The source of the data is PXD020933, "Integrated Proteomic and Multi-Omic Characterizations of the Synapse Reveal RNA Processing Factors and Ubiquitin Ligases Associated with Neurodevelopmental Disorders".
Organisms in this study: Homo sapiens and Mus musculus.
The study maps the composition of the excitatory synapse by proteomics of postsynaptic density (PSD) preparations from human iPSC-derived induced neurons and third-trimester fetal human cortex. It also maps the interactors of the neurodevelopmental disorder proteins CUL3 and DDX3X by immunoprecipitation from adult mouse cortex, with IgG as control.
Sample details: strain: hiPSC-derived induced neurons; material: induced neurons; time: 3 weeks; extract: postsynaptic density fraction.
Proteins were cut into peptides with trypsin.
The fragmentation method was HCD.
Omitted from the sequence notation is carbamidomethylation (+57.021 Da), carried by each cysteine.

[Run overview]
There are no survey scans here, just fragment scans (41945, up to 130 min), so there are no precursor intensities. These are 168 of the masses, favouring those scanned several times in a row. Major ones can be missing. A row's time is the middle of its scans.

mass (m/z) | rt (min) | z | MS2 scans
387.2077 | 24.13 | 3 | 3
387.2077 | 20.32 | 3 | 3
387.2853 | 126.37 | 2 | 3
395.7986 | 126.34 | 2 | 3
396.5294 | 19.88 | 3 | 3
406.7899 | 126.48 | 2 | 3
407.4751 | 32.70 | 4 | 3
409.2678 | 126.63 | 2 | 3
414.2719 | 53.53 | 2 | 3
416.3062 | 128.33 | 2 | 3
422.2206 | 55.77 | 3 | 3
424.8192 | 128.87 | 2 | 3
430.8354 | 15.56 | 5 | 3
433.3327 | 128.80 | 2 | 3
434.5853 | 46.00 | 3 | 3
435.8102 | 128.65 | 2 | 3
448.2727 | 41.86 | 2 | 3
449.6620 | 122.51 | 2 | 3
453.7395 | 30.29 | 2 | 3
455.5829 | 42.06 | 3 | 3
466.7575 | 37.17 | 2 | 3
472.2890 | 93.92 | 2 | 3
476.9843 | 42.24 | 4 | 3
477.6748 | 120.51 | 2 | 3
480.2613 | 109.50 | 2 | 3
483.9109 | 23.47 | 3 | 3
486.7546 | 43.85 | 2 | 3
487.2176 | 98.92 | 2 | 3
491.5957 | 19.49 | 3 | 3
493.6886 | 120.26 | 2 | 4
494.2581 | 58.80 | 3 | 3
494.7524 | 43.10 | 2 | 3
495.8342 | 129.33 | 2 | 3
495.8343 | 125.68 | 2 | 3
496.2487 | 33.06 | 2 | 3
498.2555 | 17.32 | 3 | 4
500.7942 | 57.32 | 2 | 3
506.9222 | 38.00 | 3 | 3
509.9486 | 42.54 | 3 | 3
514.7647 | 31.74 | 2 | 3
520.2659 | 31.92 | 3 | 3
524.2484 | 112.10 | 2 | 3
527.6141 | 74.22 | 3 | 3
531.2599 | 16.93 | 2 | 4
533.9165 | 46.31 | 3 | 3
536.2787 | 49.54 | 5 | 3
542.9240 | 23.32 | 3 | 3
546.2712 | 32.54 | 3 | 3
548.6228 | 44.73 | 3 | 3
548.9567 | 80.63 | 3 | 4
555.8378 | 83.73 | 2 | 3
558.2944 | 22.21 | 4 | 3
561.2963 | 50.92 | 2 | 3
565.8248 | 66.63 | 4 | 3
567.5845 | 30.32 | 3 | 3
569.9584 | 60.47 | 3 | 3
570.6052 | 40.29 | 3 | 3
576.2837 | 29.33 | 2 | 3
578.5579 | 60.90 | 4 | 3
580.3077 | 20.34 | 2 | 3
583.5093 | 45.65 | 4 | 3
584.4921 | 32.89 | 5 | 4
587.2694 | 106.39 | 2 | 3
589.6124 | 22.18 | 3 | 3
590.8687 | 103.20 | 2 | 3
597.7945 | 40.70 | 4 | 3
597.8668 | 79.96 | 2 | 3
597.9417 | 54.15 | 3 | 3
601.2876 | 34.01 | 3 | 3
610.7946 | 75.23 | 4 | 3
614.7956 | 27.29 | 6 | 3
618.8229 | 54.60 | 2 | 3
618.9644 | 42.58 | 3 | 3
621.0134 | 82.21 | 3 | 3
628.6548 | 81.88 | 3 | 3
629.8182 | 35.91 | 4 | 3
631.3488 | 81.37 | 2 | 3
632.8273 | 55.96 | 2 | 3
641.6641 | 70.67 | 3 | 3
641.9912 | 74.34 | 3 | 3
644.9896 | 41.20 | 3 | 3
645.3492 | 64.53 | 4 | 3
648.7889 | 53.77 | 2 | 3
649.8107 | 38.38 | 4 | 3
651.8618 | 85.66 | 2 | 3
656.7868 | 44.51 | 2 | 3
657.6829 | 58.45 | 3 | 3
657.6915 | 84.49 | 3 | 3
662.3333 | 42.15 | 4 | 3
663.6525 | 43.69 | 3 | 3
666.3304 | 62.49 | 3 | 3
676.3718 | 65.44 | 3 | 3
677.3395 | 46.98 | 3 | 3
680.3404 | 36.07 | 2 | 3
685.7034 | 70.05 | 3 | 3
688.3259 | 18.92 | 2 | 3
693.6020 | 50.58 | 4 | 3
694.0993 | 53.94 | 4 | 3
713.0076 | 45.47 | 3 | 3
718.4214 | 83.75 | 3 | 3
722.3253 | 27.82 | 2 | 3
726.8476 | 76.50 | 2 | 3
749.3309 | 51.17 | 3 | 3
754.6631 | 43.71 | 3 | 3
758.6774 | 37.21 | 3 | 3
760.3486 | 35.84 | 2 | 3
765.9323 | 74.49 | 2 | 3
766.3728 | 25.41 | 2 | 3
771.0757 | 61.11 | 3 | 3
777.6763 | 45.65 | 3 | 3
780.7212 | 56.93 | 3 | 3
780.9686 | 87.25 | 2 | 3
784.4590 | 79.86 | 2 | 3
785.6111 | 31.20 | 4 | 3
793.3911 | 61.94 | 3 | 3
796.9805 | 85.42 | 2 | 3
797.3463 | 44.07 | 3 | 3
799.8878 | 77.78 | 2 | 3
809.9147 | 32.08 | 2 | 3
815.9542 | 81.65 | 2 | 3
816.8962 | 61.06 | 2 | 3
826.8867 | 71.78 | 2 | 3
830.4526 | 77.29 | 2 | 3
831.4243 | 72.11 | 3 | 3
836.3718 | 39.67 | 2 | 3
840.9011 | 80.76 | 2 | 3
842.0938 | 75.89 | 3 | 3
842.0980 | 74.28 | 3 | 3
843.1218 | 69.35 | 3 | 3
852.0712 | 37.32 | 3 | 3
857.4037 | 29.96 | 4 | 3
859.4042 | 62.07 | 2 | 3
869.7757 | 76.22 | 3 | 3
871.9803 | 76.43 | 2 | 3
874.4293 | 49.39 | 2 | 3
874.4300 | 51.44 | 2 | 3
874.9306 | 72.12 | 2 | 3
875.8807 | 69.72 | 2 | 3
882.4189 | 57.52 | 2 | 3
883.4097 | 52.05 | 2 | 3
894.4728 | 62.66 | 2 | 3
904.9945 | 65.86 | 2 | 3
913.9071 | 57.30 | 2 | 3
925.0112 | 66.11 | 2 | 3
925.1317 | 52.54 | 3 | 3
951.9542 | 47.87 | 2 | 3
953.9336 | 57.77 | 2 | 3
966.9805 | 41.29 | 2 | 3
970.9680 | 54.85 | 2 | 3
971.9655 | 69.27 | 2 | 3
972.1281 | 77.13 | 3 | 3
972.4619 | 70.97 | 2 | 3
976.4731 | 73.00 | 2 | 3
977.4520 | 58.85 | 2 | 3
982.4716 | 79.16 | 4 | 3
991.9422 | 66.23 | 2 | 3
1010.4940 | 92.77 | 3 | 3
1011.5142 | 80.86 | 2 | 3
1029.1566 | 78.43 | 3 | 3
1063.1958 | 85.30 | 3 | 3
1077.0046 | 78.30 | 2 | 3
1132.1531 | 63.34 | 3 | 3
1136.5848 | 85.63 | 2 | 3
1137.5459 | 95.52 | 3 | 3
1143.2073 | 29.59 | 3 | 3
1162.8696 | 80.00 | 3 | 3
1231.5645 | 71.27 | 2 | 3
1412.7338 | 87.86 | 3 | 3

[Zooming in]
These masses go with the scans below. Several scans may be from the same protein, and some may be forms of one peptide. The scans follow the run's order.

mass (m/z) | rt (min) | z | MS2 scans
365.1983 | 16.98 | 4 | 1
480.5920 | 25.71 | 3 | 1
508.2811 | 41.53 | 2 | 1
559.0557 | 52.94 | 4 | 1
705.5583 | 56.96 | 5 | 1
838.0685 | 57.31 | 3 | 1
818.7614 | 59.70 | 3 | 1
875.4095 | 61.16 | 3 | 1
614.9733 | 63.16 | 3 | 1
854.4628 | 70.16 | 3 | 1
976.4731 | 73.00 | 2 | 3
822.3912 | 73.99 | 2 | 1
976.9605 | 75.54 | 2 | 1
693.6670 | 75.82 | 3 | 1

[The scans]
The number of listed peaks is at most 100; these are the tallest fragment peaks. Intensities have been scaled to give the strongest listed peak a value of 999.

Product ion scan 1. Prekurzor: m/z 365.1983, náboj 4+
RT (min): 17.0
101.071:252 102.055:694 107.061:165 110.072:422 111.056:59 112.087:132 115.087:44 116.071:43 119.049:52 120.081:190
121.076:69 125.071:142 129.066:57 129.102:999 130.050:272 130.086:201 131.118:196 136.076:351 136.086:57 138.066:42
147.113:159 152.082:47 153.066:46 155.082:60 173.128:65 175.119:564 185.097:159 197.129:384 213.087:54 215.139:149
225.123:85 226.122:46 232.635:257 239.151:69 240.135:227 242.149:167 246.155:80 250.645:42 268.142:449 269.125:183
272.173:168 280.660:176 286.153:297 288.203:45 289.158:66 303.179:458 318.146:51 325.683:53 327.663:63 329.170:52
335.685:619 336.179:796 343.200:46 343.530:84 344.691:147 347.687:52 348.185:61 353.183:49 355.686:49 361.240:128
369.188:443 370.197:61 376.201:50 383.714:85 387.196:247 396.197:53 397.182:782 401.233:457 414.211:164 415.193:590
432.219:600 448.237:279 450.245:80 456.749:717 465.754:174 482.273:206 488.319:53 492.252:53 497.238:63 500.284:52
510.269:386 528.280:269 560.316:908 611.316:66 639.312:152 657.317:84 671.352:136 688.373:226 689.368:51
Sequence: ERELELQKEQR - 99%
Source protein: Spectrin alpha chain, non-erythrocytic 1 (SPTAN1, Q13813)
Assignments: 175.119 (y1), 303.179 (y2), 432.219 (y3), 560.316 (y4), 280.660 (y4^2+), 688.373 (y5), 344.691 (y5^2+), 401.233 (y6^2+), 465.754 (y7^2+), 286.153 (b2), 415.193 (b3), 528.280 (b4), 657.317 (b5), 329.170 (b5^2+), 414.211 (y3-H2O), 671.352 (y5-NH3), 335.685 (y5-H2O^2+), 336.179 (y5-NH3^2+), 456.749 (y7-H2O^2+), 268.142 (b2-H2O), 269.125 (b2-NH3), 397.182 (b3-H2O), 510.269 (b4-H2O), 639.312 (b5-H2O), 102.055 (a1), 387.196 (a3), 500.284 (a4), 242.149 (internal LQ), 101.071 (Q immonium), 112.087 (R-NH3 immonium)

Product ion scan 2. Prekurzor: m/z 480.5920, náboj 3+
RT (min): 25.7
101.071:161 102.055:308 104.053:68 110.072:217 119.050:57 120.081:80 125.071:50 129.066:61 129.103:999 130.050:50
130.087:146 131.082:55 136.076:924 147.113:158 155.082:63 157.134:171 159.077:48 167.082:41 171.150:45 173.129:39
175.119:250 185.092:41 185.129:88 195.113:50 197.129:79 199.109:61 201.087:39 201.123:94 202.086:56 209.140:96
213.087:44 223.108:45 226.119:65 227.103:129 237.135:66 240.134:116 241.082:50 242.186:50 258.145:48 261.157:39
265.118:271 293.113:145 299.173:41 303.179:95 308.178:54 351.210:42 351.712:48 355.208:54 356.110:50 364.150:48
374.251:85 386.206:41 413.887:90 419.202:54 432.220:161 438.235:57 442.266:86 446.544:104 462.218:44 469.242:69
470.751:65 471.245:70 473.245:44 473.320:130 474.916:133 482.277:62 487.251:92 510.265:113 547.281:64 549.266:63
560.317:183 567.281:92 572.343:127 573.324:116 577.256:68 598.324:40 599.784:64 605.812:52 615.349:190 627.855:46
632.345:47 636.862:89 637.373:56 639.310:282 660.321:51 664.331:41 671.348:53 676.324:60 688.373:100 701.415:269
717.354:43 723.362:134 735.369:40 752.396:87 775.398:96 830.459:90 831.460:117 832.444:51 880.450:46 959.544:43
Sequence: ERE[Dehydrated]LELQKEQR - 35%; E[Dehydrated]RELELQKEQR - 30%; ERELE[Dehydrated]LQKEQR - 25%
Positional isomers that this scan does not fully resolve.
Source protein: Spectrin alpha chain, non-erythrocytic 1 (SPTAN1, Q13813)
Assignments (top candidate): 175.119 (y1), 303.179 (y2), 432.220 (y3), 560.317 (y4), 688.373 (y5), 510.265 (b4), 639.310 (b5), 752.396 (b6), 880.450 (b7), 671.348 (y5-NH3), 735.369 (b6-NH3), 102.055 (a1), 474.916 (precursor-NH3^3+), 101.071 (Q immonium)

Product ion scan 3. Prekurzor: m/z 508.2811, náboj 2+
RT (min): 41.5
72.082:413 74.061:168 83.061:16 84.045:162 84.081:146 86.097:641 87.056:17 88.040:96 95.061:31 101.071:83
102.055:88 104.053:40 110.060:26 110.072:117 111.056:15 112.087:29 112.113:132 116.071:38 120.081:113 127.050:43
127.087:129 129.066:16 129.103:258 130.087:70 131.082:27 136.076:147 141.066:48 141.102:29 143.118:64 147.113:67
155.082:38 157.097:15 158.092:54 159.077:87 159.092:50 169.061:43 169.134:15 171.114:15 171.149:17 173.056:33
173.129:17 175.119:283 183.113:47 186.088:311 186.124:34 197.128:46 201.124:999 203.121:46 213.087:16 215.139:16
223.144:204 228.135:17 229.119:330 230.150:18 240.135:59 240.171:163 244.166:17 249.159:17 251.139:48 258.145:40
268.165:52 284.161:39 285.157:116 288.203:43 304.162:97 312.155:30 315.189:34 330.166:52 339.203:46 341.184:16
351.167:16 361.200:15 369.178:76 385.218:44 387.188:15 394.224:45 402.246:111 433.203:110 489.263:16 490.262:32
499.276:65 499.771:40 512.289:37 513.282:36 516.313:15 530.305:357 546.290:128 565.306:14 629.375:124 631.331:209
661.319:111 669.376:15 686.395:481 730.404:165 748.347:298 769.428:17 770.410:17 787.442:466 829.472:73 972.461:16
Sequence: DLTGVQNLR - 99%
Source protein: Spectrin alpha chain, non-erythrocytic 1 (SPTAN1, Q13813)
Assignments: 175.119 (y1), 288.203 (y2), 402.246 (y3), 530.305 (y4), 629.375 (y5), 315.189 (y5^2+), 686.395 (y6), 787.442 (y7), 394.224 (y7^2+), 229.119 (b2), 330.166 (b3), 387.188 (b4), 158.092 (y1-NH3), 385.218 (y3-NH3), 513.282 (y4-NH3), 769.428 (y7-H2O), 770.410 (y7-NH3), 312.155 (b3-H2O), 369.178 (b4-H2O), 88.040 (a1), 201.124 (a2), 499.276 (precursor-H2O^2+), 499.771 (precursor-NH3^2+), 129.103 (internal GV-CO), 131.082 (internal TG-CO), 141.066 (internal TG-H2O), 157.097 (internal GV), 159.077 (internal TG), 197.128 (internal LT-H2O), 215.139 (internal LT), 228.135 (internal VQ), 240.135 (internal TGV-H2O), 258.145 (internal TGV), 285.157 (internal GVQ), 72.082 (V immonium), 74.061 (T immonium), 84.045 (Q-NH3 immonium), 86.097 (L/I immonium), 87.056 (N immonium), 101.071 (Q immonium), 112.087 (R-NH3 immonium)

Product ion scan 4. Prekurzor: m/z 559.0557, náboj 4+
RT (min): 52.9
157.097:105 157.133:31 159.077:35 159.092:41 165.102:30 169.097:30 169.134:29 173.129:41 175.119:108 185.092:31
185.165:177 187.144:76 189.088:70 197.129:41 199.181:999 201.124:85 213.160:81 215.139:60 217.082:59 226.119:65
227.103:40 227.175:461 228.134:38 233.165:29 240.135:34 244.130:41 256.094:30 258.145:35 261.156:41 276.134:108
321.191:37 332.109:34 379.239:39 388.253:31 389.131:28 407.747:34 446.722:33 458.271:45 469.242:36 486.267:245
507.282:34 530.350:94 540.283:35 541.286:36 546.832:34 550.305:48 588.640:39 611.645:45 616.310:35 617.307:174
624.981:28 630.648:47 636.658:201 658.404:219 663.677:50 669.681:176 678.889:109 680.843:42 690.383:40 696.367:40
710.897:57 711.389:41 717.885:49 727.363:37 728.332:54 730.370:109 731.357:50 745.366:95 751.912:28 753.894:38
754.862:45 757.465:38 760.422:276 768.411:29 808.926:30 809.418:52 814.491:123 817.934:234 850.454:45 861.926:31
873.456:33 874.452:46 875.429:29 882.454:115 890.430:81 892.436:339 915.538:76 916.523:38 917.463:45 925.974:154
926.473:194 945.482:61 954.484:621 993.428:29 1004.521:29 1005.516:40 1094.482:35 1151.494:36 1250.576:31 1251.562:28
Sequence: LLVGSEDYGRDLTGVQNLRK - 99%
Source protein: Spectrin alpha chain, non-erythrocytic 1 (SPTAN1, Q13813)
Assignments: 658.404 (y5), 757.465 (y6), 379.239 (y6^2+), 814.491 (y7), 407.747 (y7^2+), 915.538 (y8), 458.271 (y8^2+), 678.889 (y12^2+), 760.422 (y13^2+), 507.282 (y13^3+), 817.934 (y14^2+), 882.454 (y15^2+), 588.640 (y15^3+), 925.974 (y16^2+), 954.484 (y17^2+), 636.658 (y17^3+), 669.681 (y18^3+), 227.175 (b2), 696.367 (b19^3+), 321.191 (y5-NH3^2+), 751.912 (y13-NH3^2+), 808.926 (y14-H2O^2+), 809.418 (y14-NH3^2+), 873.456 (y15-H2O^2+), 917.463 (y16-NH3^2+), 945.482 (y17-H2O^2+), 199.181 (a2), 157.097 (internal VG), 159.077 (internal TG), 185.165 (internal LV-CO), 187.144 (internal LT-CO), 189.088 (internal SE-CO), 197.129 (internal LT-H2O), 213.160 (internal LV), 215.139 (internal LT), 217.082 (internal SE), 226.119 (internal VGS-H2O), 228.134 (internal VQ), 240.135 (internal TGV-H2O), 244.130 (internal VGS), 258.145 (internal TGV), 332.109 (internal SED), 389.131 (internal GSED), 486.267 (internal RDLT), 926.473 (y16^2+ isotope)

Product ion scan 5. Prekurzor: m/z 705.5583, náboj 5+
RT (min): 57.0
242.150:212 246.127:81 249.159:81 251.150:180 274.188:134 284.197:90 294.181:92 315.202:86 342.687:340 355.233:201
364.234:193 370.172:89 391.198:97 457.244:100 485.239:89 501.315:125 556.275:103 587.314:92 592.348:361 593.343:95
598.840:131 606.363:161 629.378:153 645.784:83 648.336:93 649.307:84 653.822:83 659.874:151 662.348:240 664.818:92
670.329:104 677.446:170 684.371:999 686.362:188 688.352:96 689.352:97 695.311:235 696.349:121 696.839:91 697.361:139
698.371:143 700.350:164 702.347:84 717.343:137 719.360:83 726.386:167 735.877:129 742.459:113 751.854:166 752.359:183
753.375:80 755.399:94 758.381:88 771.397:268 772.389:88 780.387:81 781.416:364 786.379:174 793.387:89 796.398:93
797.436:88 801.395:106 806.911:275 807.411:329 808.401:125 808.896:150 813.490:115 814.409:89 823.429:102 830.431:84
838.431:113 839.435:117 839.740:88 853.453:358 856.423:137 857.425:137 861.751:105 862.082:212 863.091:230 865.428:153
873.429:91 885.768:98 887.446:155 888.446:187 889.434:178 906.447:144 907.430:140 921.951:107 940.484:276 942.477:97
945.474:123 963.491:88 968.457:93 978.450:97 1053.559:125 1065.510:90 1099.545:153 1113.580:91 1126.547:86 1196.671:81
Sequence: ECYQSHRDTIVLLCKPEPELNAAIPSANPAK via the M+2 peak - 85%; none of these - 15%
Source protein: Programmed cell death 6-interacting protein (PDCD6IP, Q8WUM4)
Assignments: 315.202 (y3), 587.314 (y6), 684.371 (y7), 342.687 (y7^2+), 797.436 (y8), 1053.559 (y11), 645.784 (b10^2+), 695.311 (b11^2+), 751.854 (b12^2+), 808.401 (b13^2+), 1065.510 (b17^2+), 861.751 (b21^3+), 688.352 (y14-NH3^2+), 945.474 (y18-NH3^2+), 752.359 (b12^2+ isotope), 808.896 (b13^2+ isotope), 862.082 (b21^3+ isotope)

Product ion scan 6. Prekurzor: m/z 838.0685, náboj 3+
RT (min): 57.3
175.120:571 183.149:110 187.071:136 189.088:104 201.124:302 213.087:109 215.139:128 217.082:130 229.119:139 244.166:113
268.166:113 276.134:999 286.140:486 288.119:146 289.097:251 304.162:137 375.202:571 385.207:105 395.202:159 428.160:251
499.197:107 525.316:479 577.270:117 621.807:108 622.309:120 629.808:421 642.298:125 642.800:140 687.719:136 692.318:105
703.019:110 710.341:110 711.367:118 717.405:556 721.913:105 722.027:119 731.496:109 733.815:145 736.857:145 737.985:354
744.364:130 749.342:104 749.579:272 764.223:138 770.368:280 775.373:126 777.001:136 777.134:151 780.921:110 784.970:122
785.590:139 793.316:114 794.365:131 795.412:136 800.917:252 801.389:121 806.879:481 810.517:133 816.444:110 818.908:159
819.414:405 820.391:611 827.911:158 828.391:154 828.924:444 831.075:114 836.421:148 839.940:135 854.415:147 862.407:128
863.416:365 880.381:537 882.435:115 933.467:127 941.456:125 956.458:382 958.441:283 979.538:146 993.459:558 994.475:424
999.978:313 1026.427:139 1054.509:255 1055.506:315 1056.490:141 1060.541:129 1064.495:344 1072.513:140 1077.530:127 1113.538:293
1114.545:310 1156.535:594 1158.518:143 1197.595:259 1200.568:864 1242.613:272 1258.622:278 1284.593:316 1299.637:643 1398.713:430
Sequence: ADVVESWIGEKEN[Deamidated]SLKTDDYGR - 85%; none of these - 15%
Source protein: Spectrin alpha chain, non-erythrocytic 1 (SPTAN1, Q13813)
Assignments: 175.120 (y1), 395.202 (y3), 854.415 (y7), 1054.509 (y9), 806.879 (y14^2+), 863.416 (y15^2+), 956.458 (y16^2+), 999.978 (y17^2+), 1064.495 (y18^2+), 187.071 (b2), 286.140 (b3), 385.207 (b4), 1055.506 (y18-H2O^2+), 882.435 (b8-H2O), 1197.595 (b11-NH3), 993.459 (b18-NH3^2+)

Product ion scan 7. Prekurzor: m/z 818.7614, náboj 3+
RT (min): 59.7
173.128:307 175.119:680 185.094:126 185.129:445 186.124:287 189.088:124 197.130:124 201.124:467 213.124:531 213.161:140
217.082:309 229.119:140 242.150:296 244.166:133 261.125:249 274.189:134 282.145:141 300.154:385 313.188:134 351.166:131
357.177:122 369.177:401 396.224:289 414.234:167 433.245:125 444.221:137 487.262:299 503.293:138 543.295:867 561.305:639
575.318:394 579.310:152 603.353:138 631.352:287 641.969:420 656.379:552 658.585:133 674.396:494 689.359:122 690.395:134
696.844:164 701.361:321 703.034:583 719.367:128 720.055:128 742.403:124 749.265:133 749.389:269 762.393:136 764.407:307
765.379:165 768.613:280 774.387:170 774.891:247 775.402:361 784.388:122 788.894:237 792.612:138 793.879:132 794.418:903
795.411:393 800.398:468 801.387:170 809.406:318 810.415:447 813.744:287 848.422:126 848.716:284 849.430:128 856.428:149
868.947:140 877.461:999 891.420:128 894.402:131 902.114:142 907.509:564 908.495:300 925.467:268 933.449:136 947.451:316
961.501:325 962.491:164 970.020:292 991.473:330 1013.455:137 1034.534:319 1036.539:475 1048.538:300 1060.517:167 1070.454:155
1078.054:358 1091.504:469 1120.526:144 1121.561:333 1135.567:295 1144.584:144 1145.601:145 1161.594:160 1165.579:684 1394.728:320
Sequence: [Formyl]-ALSSEGKPYVTKEELYQNLTR - 45%; ALS[Formyl]SEGKPYVTKEELYQNLTR - 40%; none of these - 15%
Positional isomers that this scan does not fully resolve.
Source protein: Spectrin alpha chain, non-erythrocytic 1 (SPTAN1, Q13813)
Assignments (top candidate): 175.119 (y1), 503.293 (y4), 631.352 (y5), 794.418 (y6), 907.509 (y7), 1036.539 (y8), 1165.579 (y9), 1394.728 (y11), 877.461 (y14^2+), 970.020 (y16^2+), 1034.534 (y17^2+), 1078.054 (y18^2+), 1121.561 (y19^2+), 213.124 (b2), 300.154 (b3), 1060.517 (b10), 1161.594 (b11), 774.387 (b14^2+), 186.124 (y3-H2O^2+), 689.359 (y11-NH3^2+), 868.947 (y14-NH3^2+), 961.501 (y16-NH3^2+), 282.145 (b3-H2O), 369.177 (b4-H2O), 701.361 (b13-NH3^2+), 765.379 (b14-H2O^2+), 185.129 (a2), 774.891 (b14^2+ isotope)

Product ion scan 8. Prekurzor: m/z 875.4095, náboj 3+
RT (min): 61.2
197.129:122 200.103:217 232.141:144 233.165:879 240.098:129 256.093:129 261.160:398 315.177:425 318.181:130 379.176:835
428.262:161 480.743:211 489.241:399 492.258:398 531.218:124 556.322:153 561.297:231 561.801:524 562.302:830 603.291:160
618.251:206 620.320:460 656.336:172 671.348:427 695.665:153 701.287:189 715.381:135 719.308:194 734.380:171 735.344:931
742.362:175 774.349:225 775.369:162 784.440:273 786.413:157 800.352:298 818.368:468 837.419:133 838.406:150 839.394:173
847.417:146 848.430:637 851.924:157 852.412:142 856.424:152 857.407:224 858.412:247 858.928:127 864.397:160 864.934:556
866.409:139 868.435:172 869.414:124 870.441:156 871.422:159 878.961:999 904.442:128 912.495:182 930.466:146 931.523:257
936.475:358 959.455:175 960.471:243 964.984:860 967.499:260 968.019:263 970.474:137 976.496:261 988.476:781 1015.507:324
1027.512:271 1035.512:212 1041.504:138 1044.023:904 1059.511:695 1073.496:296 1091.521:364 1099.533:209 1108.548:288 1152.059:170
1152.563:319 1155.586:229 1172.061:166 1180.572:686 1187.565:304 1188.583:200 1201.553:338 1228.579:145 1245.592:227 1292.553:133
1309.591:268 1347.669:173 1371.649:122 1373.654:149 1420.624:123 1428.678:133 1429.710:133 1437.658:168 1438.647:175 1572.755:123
Sequence: YTEHSTVGLAQQW[Dioxidation]DQLDQLGM[Oxidation]R - 90%
Source protein: Spectrin alpha chain, non-erythrocytic 1 (SPTAN1, Q13813)
Assignments: 379.176 (y3), 492.258 (y4), 620.320 (y5), 735.344 (y6), 848.430 (y7), 976.496 (y8), 1091.521 (y9), 1309.591 (y10), 1437.658 (y11), 1180.572 (y20^2+), 531.218 (b4), 618.251 (b5), 719.308 (b6), 818.368 (b7), 988.476 (b9), 1059.511 (b10), 1187.565 (b11), 315.177 (y3-CH4SO), 428.262 (y4-CH4SO), 556.322 (y5-CH4SO), 603.291 (y5-NH3), 671.348 (y6-CH4SO), 912.495 (y8-CH4SO), 959.455 (y8-NH3), 1027.512 (y9-CH4SO), 1073.496 (y9-H2O), 1245.592 (y10-CH4SO), 1292.553 (y10-NH3), 1373.654 (y11-CH4SO), 1420.624 (y11-NH3), 774.349 (y12-H2O^2+), 866.409 (y14-H2O^2+), 701.287 (b6-H2O), 800.352 (b7-H2O), 970.474 (b9-H2O), 1041.504 (b10-H2O), 869.414 (precursor-H2O^3+)

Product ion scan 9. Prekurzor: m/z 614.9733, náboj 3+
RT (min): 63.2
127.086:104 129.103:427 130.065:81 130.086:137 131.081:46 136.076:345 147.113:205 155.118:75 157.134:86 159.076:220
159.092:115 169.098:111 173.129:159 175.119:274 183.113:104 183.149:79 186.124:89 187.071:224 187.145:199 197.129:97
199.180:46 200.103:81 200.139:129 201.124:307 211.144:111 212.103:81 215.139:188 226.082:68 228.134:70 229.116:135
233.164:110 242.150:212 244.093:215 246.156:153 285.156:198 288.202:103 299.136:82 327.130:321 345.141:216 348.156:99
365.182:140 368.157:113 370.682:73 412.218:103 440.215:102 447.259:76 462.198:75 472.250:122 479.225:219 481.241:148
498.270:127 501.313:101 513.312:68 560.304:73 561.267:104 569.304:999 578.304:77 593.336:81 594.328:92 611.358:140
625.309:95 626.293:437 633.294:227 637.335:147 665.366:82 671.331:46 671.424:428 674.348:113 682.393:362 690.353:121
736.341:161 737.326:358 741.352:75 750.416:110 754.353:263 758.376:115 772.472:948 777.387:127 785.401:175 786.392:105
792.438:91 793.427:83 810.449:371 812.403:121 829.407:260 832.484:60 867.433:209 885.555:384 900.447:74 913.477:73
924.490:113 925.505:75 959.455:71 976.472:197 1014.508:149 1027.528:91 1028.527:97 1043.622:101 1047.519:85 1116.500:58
Sequence: AKLDENSAFLQFNW[Dioxidation]K - 90%
Source protein: Spectrin alpha chain, non-erythrocytic 1 (SPTAN1, Q13813)
Assignments: 147.113 (y1), 365.182 (y2), 479.225 (y3), 626.293 (y4), 754.353 (y5), 867.433 (y6), 1014.508 (y7), 200.139 (b2), 671.331 (b6), 829.407 (b8), 976.472 (b9), 129.103 (y1-H2O), 130.086 (y1-NH3), 348.156 (y2-NH3), 462.198 (y3-NH3), 737.326 (y5-NH3), 183.113 (b2-NH3), 370.682 (b7-H2O^2+), 959.455 (b9-NH3), 159.092 (W immonium)

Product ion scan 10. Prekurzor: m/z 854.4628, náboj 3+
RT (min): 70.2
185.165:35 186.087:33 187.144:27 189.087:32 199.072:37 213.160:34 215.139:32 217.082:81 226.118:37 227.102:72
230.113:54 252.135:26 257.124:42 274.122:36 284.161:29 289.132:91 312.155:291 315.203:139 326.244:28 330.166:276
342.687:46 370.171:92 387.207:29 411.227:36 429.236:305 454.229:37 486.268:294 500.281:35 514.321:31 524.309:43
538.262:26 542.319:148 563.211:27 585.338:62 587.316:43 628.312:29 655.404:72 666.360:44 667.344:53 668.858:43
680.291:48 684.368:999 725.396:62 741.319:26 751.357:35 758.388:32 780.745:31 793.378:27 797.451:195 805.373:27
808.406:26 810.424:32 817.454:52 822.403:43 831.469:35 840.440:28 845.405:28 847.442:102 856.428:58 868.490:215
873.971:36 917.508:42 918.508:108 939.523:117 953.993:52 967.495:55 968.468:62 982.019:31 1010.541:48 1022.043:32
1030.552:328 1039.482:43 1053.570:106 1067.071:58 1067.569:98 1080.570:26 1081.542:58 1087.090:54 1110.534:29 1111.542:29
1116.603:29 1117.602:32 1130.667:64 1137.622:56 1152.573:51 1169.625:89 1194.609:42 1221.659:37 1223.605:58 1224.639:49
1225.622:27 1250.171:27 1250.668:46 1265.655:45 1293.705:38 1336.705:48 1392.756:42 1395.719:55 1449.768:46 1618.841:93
Sequence: DTIVLLCKPEPELNAAIPSANPAK - 99%
Source protein: Programmed cell death 6-interacting protein (PDCD6IP, Q8WUM4)
Assignments: 315.203 (y3), 500.281 (y5), 587.316 (y6), 684.368 (y7), 342.687 (y7^2+), 797.451 (y8), 868.490 (y9), 939.523 (y10), 1053.570 (y11), 1392.756 (y14), 1618.841 (y16), 873.971 (y17^2+), 953.993 (y18^2+), 1010.541 (y19^2+), 1116.603 (y21^2+), 217.082 (b2), 330.166 (b3), 429.236 (b4), 542.319 (b5), 655.404 (b6), 1169.625 (b10), 1395.719 (b12), 847.442 (b15^2+), 1067.071 (b20^2+), 666.360 (y7-H2O), 667.344 (y7-NH3), 199.072 (b2-H2O), 312.155 (b3-H2O), 411.227 (b4-H2O), 524.309 (b5-H2O), 189.087 (a2), 514.321 (a5), 185.165 (internal IV-CO), 186.087 (internal NA), 187.144 (internal TI-CO), 213.160 (internal IV), 215.139 (internal TI), 227.102 (internal PE), 257.124 (internal NAA), 274.122 (internal LC), 289.132 (internal CK), 326.244 (internal IVL), 370.171 (internal PSAN), 387.207 (internal LLC), 454.229 (internal PELN), 538.262 (internal PSANPA), 1067.569 (b20^2+ isotope)

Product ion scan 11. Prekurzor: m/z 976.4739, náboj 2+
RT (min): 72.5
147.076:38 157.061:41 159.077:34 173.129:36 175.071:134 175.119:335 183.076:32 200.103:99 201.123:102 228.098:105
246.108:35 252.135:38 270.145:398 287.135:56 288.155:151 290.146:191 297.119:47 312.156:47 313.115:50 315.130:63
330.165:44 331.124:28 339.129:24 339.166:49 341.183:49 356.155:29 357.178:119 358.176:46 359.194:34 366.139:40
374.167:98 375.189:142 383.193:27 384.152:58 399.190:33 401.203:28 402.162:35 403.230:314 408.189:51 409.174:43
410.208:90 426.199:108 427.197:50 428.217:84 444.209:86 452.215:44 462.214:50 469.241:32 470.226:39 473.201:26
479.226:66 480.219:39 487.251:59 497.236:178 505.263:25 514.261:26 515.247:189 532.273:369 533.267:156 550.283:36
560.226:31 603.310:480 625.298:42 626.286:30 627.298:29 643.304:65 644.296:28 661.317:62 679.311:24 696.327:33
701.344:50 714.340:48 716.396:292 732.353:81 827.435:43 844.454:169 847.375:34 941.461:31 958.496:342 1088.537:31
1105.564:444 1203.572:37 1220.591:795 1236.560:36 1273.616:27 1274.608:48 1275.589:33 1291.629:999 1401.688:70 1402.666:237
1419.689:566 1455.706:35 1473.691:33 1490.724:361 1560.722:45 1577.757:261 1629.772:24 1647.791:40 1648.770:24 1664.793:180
Sequence: SSLSSAQADFNQLAELDR - 99%
Source protein: Spectrin alpha chain, non-erythrocytic 1 (SPTAN1, Q13813)
Assignments: 175.119 (y1), 290.146 (y2), 403.230 (y3), 532.273 (y4), 603.310 (y5), 716.396 (y6), 844.454 (y7), 958.496 (y8), 1105.564 (y9), 1220.591 (y10), 1291.629 (y11), 1419.689 (y12), 1490.724 (y13), 1577.757 (y14), 1664.793 (y15), 175.071 (b2), 288.155 (b3), 375.189 (b4), 661.317 (b7), 732.353 (b8), 847.375 (b9), 1236.560 (b12), 514.261 (y4-H2O), 941.461 (y8-NH3), 1088.537 (y9-NH3), 1203.572 (y10-NH3), 1273.616 (y11-H2O), 1274.608 (y11-NH3), 1401.688 (y12-H2O), 701.344 (y12-H2O^2+), 1473.691 (y13-NH3), 1560.722 (y14-NH3), 157.061 (b2-H2O), 270.145 (b3-H2O), 357.178 (b4-H2O), 444.209 (b5-H2O), 515.247 (b6-H2O), 643.304 (b7-H2O), 714.340 (b8-H2O), 1402.666 (b14-H2O), 147.076 (a2), 159.077 (internal SA), 173.129 (internal SL-CO), 200.103 (internal AQ), 201.123 (internal SL), 228.098 (internal SSA-H2O), 246.108 (internal SSA), 287.135 (internal SAQ), 315.130 (internal QAD), 359.194 (internal LSSA), 374.167 (internal SSAQ)

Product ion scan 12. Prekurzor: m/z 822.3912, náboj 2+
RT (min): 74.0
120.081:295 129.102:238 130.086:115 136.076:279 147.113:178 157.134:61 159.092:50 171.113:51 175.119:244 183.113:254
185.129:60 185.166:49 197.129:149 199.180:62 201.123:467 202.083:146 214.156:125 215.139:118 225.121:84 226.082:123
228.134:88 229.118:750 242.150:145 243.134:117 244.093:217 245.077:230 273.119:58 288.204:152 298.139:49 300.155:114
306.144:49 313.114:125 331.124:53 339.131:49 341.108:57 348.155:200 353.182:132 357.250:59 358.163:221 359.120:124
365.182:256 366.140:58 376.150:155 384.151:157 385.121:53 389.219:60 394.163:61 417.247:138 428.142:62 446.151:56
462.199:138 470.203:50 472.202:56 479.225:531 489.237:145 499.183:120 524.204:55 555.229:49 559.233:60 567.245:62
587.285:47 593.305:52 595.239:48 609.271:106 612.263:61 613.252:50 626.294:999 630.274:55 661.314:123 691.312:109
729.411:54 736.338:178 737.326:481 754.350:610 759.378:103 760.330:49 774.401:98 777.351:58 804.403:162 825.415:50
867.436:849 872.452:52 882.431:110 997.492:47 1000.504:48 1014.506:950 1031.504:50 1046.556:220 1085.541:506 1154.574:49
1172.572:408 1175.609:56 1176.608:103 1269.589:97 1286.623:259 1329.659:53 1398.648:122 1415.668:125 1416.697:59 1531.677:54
Relative to scan 9, the neutral mass is about 199.13 Da lighter. Shared peaks include that scan's y1, y2, y3, y4, y5, y6 and y7. Shifted by that mass: scan 9's b6 to 472.202 (b4 here), b8 to 630.274 (b6 here).
Sequence: LDENSAFLQFNW[Dioxidation]K - 90%
Source protein: Spectrin alpha chain, non-erythrocytic 1 (SPTAN1, Q13813)
Assignments: 147.113 (y1), 365.182 (y2), 479.225 (y3), 626.294 (y4), 754.350 (y5), 867.436 (y6), 1014.506 (y7), 1085.541 (y8), 1172.572 (y9), 1286.623 (y10), 1415.668 (y11), 229.118 (b2), 358.163 (b3), 472.202 (b4), 559.233 (b5), 630.274 (b6), 129.102 (y1-H2O), 130.086 (y1-NH3), 348.155 (y2-NH3), 462.199 (y3-NH3), 609.271 (y4-NH3), 737.326 (y5-NH3), 1154.574 (y9-H2O), 1269.589 (y10-NH3), 1398.648 (y11-NH3), 612.263 (b6-H2O), 613.252 (b6-NH3), 201.123 (a2), 202.083 (internal NS), 214.156 (internal LQ-CO), 226.082 (internal EN-H2O), 242.150 (internal LQ), 244.093 (internal EN), 245.077 (internal DE), 273.119 (internal NSA), 306.144 (internal SAF), 313.114 (internal ENS-H2O), 331.124 (internal ENS), 341.108 (internal DEN-H2O), 359.120 (internal DEN), 389.219 (internal FLQ), 446.151 (internal DENS), 120.081 (F immonium), 159.092 (W immonium)

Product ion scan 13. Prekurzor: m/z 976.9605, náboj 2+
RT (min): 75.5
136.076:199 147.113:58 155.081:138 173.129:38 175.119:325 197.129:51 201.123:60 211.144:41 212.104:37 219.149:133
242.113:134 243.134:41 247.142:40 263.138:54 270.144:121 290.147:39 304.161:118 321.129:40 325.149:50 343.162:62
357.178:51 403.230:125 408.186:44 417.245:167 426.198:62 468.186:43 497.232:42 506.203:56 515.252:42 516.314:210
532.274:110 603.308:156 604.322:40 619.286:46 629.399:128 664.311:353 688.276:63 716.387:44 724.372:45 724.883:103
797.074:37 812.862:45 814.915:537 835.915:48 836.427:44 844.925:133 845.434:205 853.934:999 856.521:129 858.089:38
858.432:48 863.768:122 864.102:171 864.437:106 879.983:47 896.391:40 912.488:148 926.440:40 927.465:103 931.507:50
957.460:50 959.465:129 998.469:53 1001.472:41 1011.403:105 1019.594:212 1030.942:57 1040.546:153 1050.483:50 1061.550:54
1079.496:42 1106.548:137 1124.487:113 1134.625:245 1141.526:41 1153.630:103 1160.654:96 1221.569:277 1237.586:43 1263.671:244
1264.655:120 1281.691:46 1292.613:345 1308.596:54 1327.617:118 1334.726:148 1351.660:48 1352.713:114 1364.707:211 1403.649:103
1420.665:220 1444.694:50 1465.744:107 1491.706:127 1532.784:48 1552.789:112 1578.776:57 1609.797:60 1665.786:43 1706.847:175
Relative to scan 11, the neutral mass is about 0.97 Da heavier. The peaks in common include that scan's y1, y2, y3, y4, y5 and y6. Moved by the same mass: scan 11's y7 to 845.434, y8 to 959.465, y9 to 1106.548, y10 to 1221.569, y11 to 1292.613.
Sequence: SSLSSAQADFNQ[Deamidated]LAELDR - 95%; SSLSSAQADFN[Deamidated]QLAELDR - 5%
Positional isomers that this scan does not fully resolve.
Source protein: Spectrin alpha chain, non-erythrocytic 1 (SPTAN1, Q13813)
Assignments (top candidate): 175.119 (y1), 290.147 (y2), 403.230 (y3), 532.274 (y4), 603.308 (y5), 716.387 (y6), 845.434 (y7), 959.465 (y8), 1106.548 (y9), 1221.569 (y10), 1292.613 (y11), 1420.665 (y12), 1491.706 (y13), 1665.786 (y15), 270.144 (b3-H2O), 357.178 (b4-H2O), 515.252 (b6-H2O), 1403.649 (b14-H2O)

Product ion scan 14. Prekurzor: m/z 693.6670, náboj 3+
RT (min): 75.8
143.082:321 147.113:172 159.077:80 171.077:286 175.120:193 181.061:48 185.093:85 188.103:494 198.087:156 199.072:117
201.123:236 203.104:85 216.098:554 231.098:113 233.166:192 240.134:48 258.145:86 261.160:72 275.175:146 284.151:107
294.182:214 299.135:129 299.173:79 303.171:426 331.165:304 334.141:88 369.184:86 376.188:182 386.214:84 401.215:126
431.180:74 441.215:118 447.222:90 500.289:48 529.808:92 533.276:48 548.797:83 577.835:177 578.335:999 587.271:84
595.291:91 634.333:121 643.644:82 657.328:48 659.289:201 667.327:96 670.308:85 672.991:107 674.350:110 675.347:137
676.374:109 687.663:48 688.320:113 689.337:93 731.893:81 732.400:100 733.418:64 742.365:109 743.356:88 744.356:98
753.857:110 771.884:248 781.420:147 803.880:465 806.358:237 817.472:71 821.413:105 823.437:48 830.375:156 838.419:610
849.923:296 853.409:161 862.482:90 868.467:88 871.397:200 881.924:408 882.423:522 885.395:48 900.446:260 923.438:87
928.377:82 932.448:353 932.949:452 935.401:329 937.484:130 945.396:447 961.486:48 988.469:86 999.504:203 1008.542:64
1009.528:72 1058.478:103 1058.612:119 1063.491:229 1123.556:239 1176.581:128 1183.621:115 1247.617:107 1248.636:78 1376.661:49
Sequence: NTTGVTEEALKEFSMM[Oxidation]FK - 90%; NTTGVTEEALKEFSM[Oxidation]MFK - 10%
Positional isomers that this scan does not fully resolve.
Source protein: Spectrin alpha chain, non-erythrocytic 1 (SPTAN1, Q13813)
Assignments (top candidate): 147.113 (y1), 294.182 (y2), 441.215 (y3), 659.289 (y5), 806.358 (y6), 935.401 (y7), 1063.491 (y8), 1176.581 (y9), 1247.617 (y10), 1376.661 (y11), 803.880 (y13^2+), 853.409 (y14^2+), 881.924 (y15^2+), 932.448 (y16^2+), 216.098 (b2), 595.291 (y5-CH4SO), 742.365 (y6-CH4SO), 871.397 (y7-CH4SO), 999.504 (y8-CH4SO), 1183.621 (y10-CH4SO), 744.356 (y12-H2O^2+), 771.884 (y13-CH4SO^2+), 821.413 (y14-CH4SO^2+), 849.923 (y15-CH4SO^2+), 900.446 (y16-CH4SO^2+), 923.438 (y16-H2O^2+), 198.087 (b2-H2O), 199.072 (b2-NH3), 299.135 (b3-H2O), 885.395 (b9-H2O), 188.103 (a2), 687.663 (precursor-H2O^3+), 240.134 (internal TGV-H2O), 258.145 (internal TGV), 431.180 (internal TEEA), 882.423 (y15^2+ isotope), 932.949 (y16^2+ isotope)
Likely also present: IFDAVGFTFPNR (2+), giving 175.120 (y1), 261.160 (b2), 376.188 (b3), 386.214 (y3), 447.222 (b4), 634.333 (y5), 838.419 (y7), 937.484 (y8), 1123.556 (y10)

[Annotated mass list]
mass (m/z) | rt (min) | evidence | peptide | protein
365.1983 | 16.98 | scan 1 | ERELELQKEQR | SPTAN1
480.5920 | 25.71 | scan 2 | ERE[Dehydrated]LELQKEQR (site uncertain) | SPTAN1
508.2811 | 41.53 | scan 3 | DLTGVQNLR | SPTAN1
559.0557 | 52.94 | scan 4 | LLVGSEDYGRDLTGVQNLRK | SPTAN1
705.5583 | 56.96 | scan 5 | ECYQSHRDTIVLLCKPEPELNAAIPSANPAK via the M+2 peak | PDCD6IP
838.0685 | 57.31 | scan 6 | ADVVESWIGEKEN[Deamidated]SLKTDDYGR | SPTAN1
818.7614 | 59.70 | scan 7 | [Formyl]-ALSSEGKPYVTKEELYQNLTR (site uncertain) | SPTAN1
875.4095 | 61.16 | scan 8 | YTEHSTVGLAQQW[Dioxidation]DQLDQLGM[Oxidation]R | SPTAN1
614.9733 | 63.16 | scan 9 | AKLDENSAFLQFNW[Dioxidation]K | SPTAN1
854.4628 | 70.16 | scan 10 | DTIVLLCKPEPELNAAIPSANPAK | PDCD6IP
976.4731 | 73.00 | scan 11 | SSLSSAQADFNQLAELDR | SPTAN1
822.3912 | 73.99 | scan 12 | LDENSAFLQFNW[Dioxidation]K | SPTAN1
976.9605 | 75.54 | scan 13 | SSLSSAQADFNQ[Deamidated]LAELDR (site uncertain) | SPTAN1
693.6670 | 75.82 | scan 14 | NTTGVTEEALKEFSMM[Oxidation]FK (site uncertain) | SPTAN1

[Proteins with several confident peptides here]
- Scans 1, 2, 3, 4, 6, 7, 8, 9, 11, 12, 13 and 14: 10 peptides of Spectrin alpha chain, non-erythrocytic 1 (SPTAN1, Q13813). These scans cover residues 1785-1804, 1970-2006, 2138-2155, 2188-2198, 2282-2303, 2316-2333 and 2415-2435 of its 2472 residues.
- Scans 5 and 10: 2 peptides of Programmed cell death 6-interacting protein (PDCD6IP, Q8WUM4). These scans cover residues 511-541 of its 868 residues.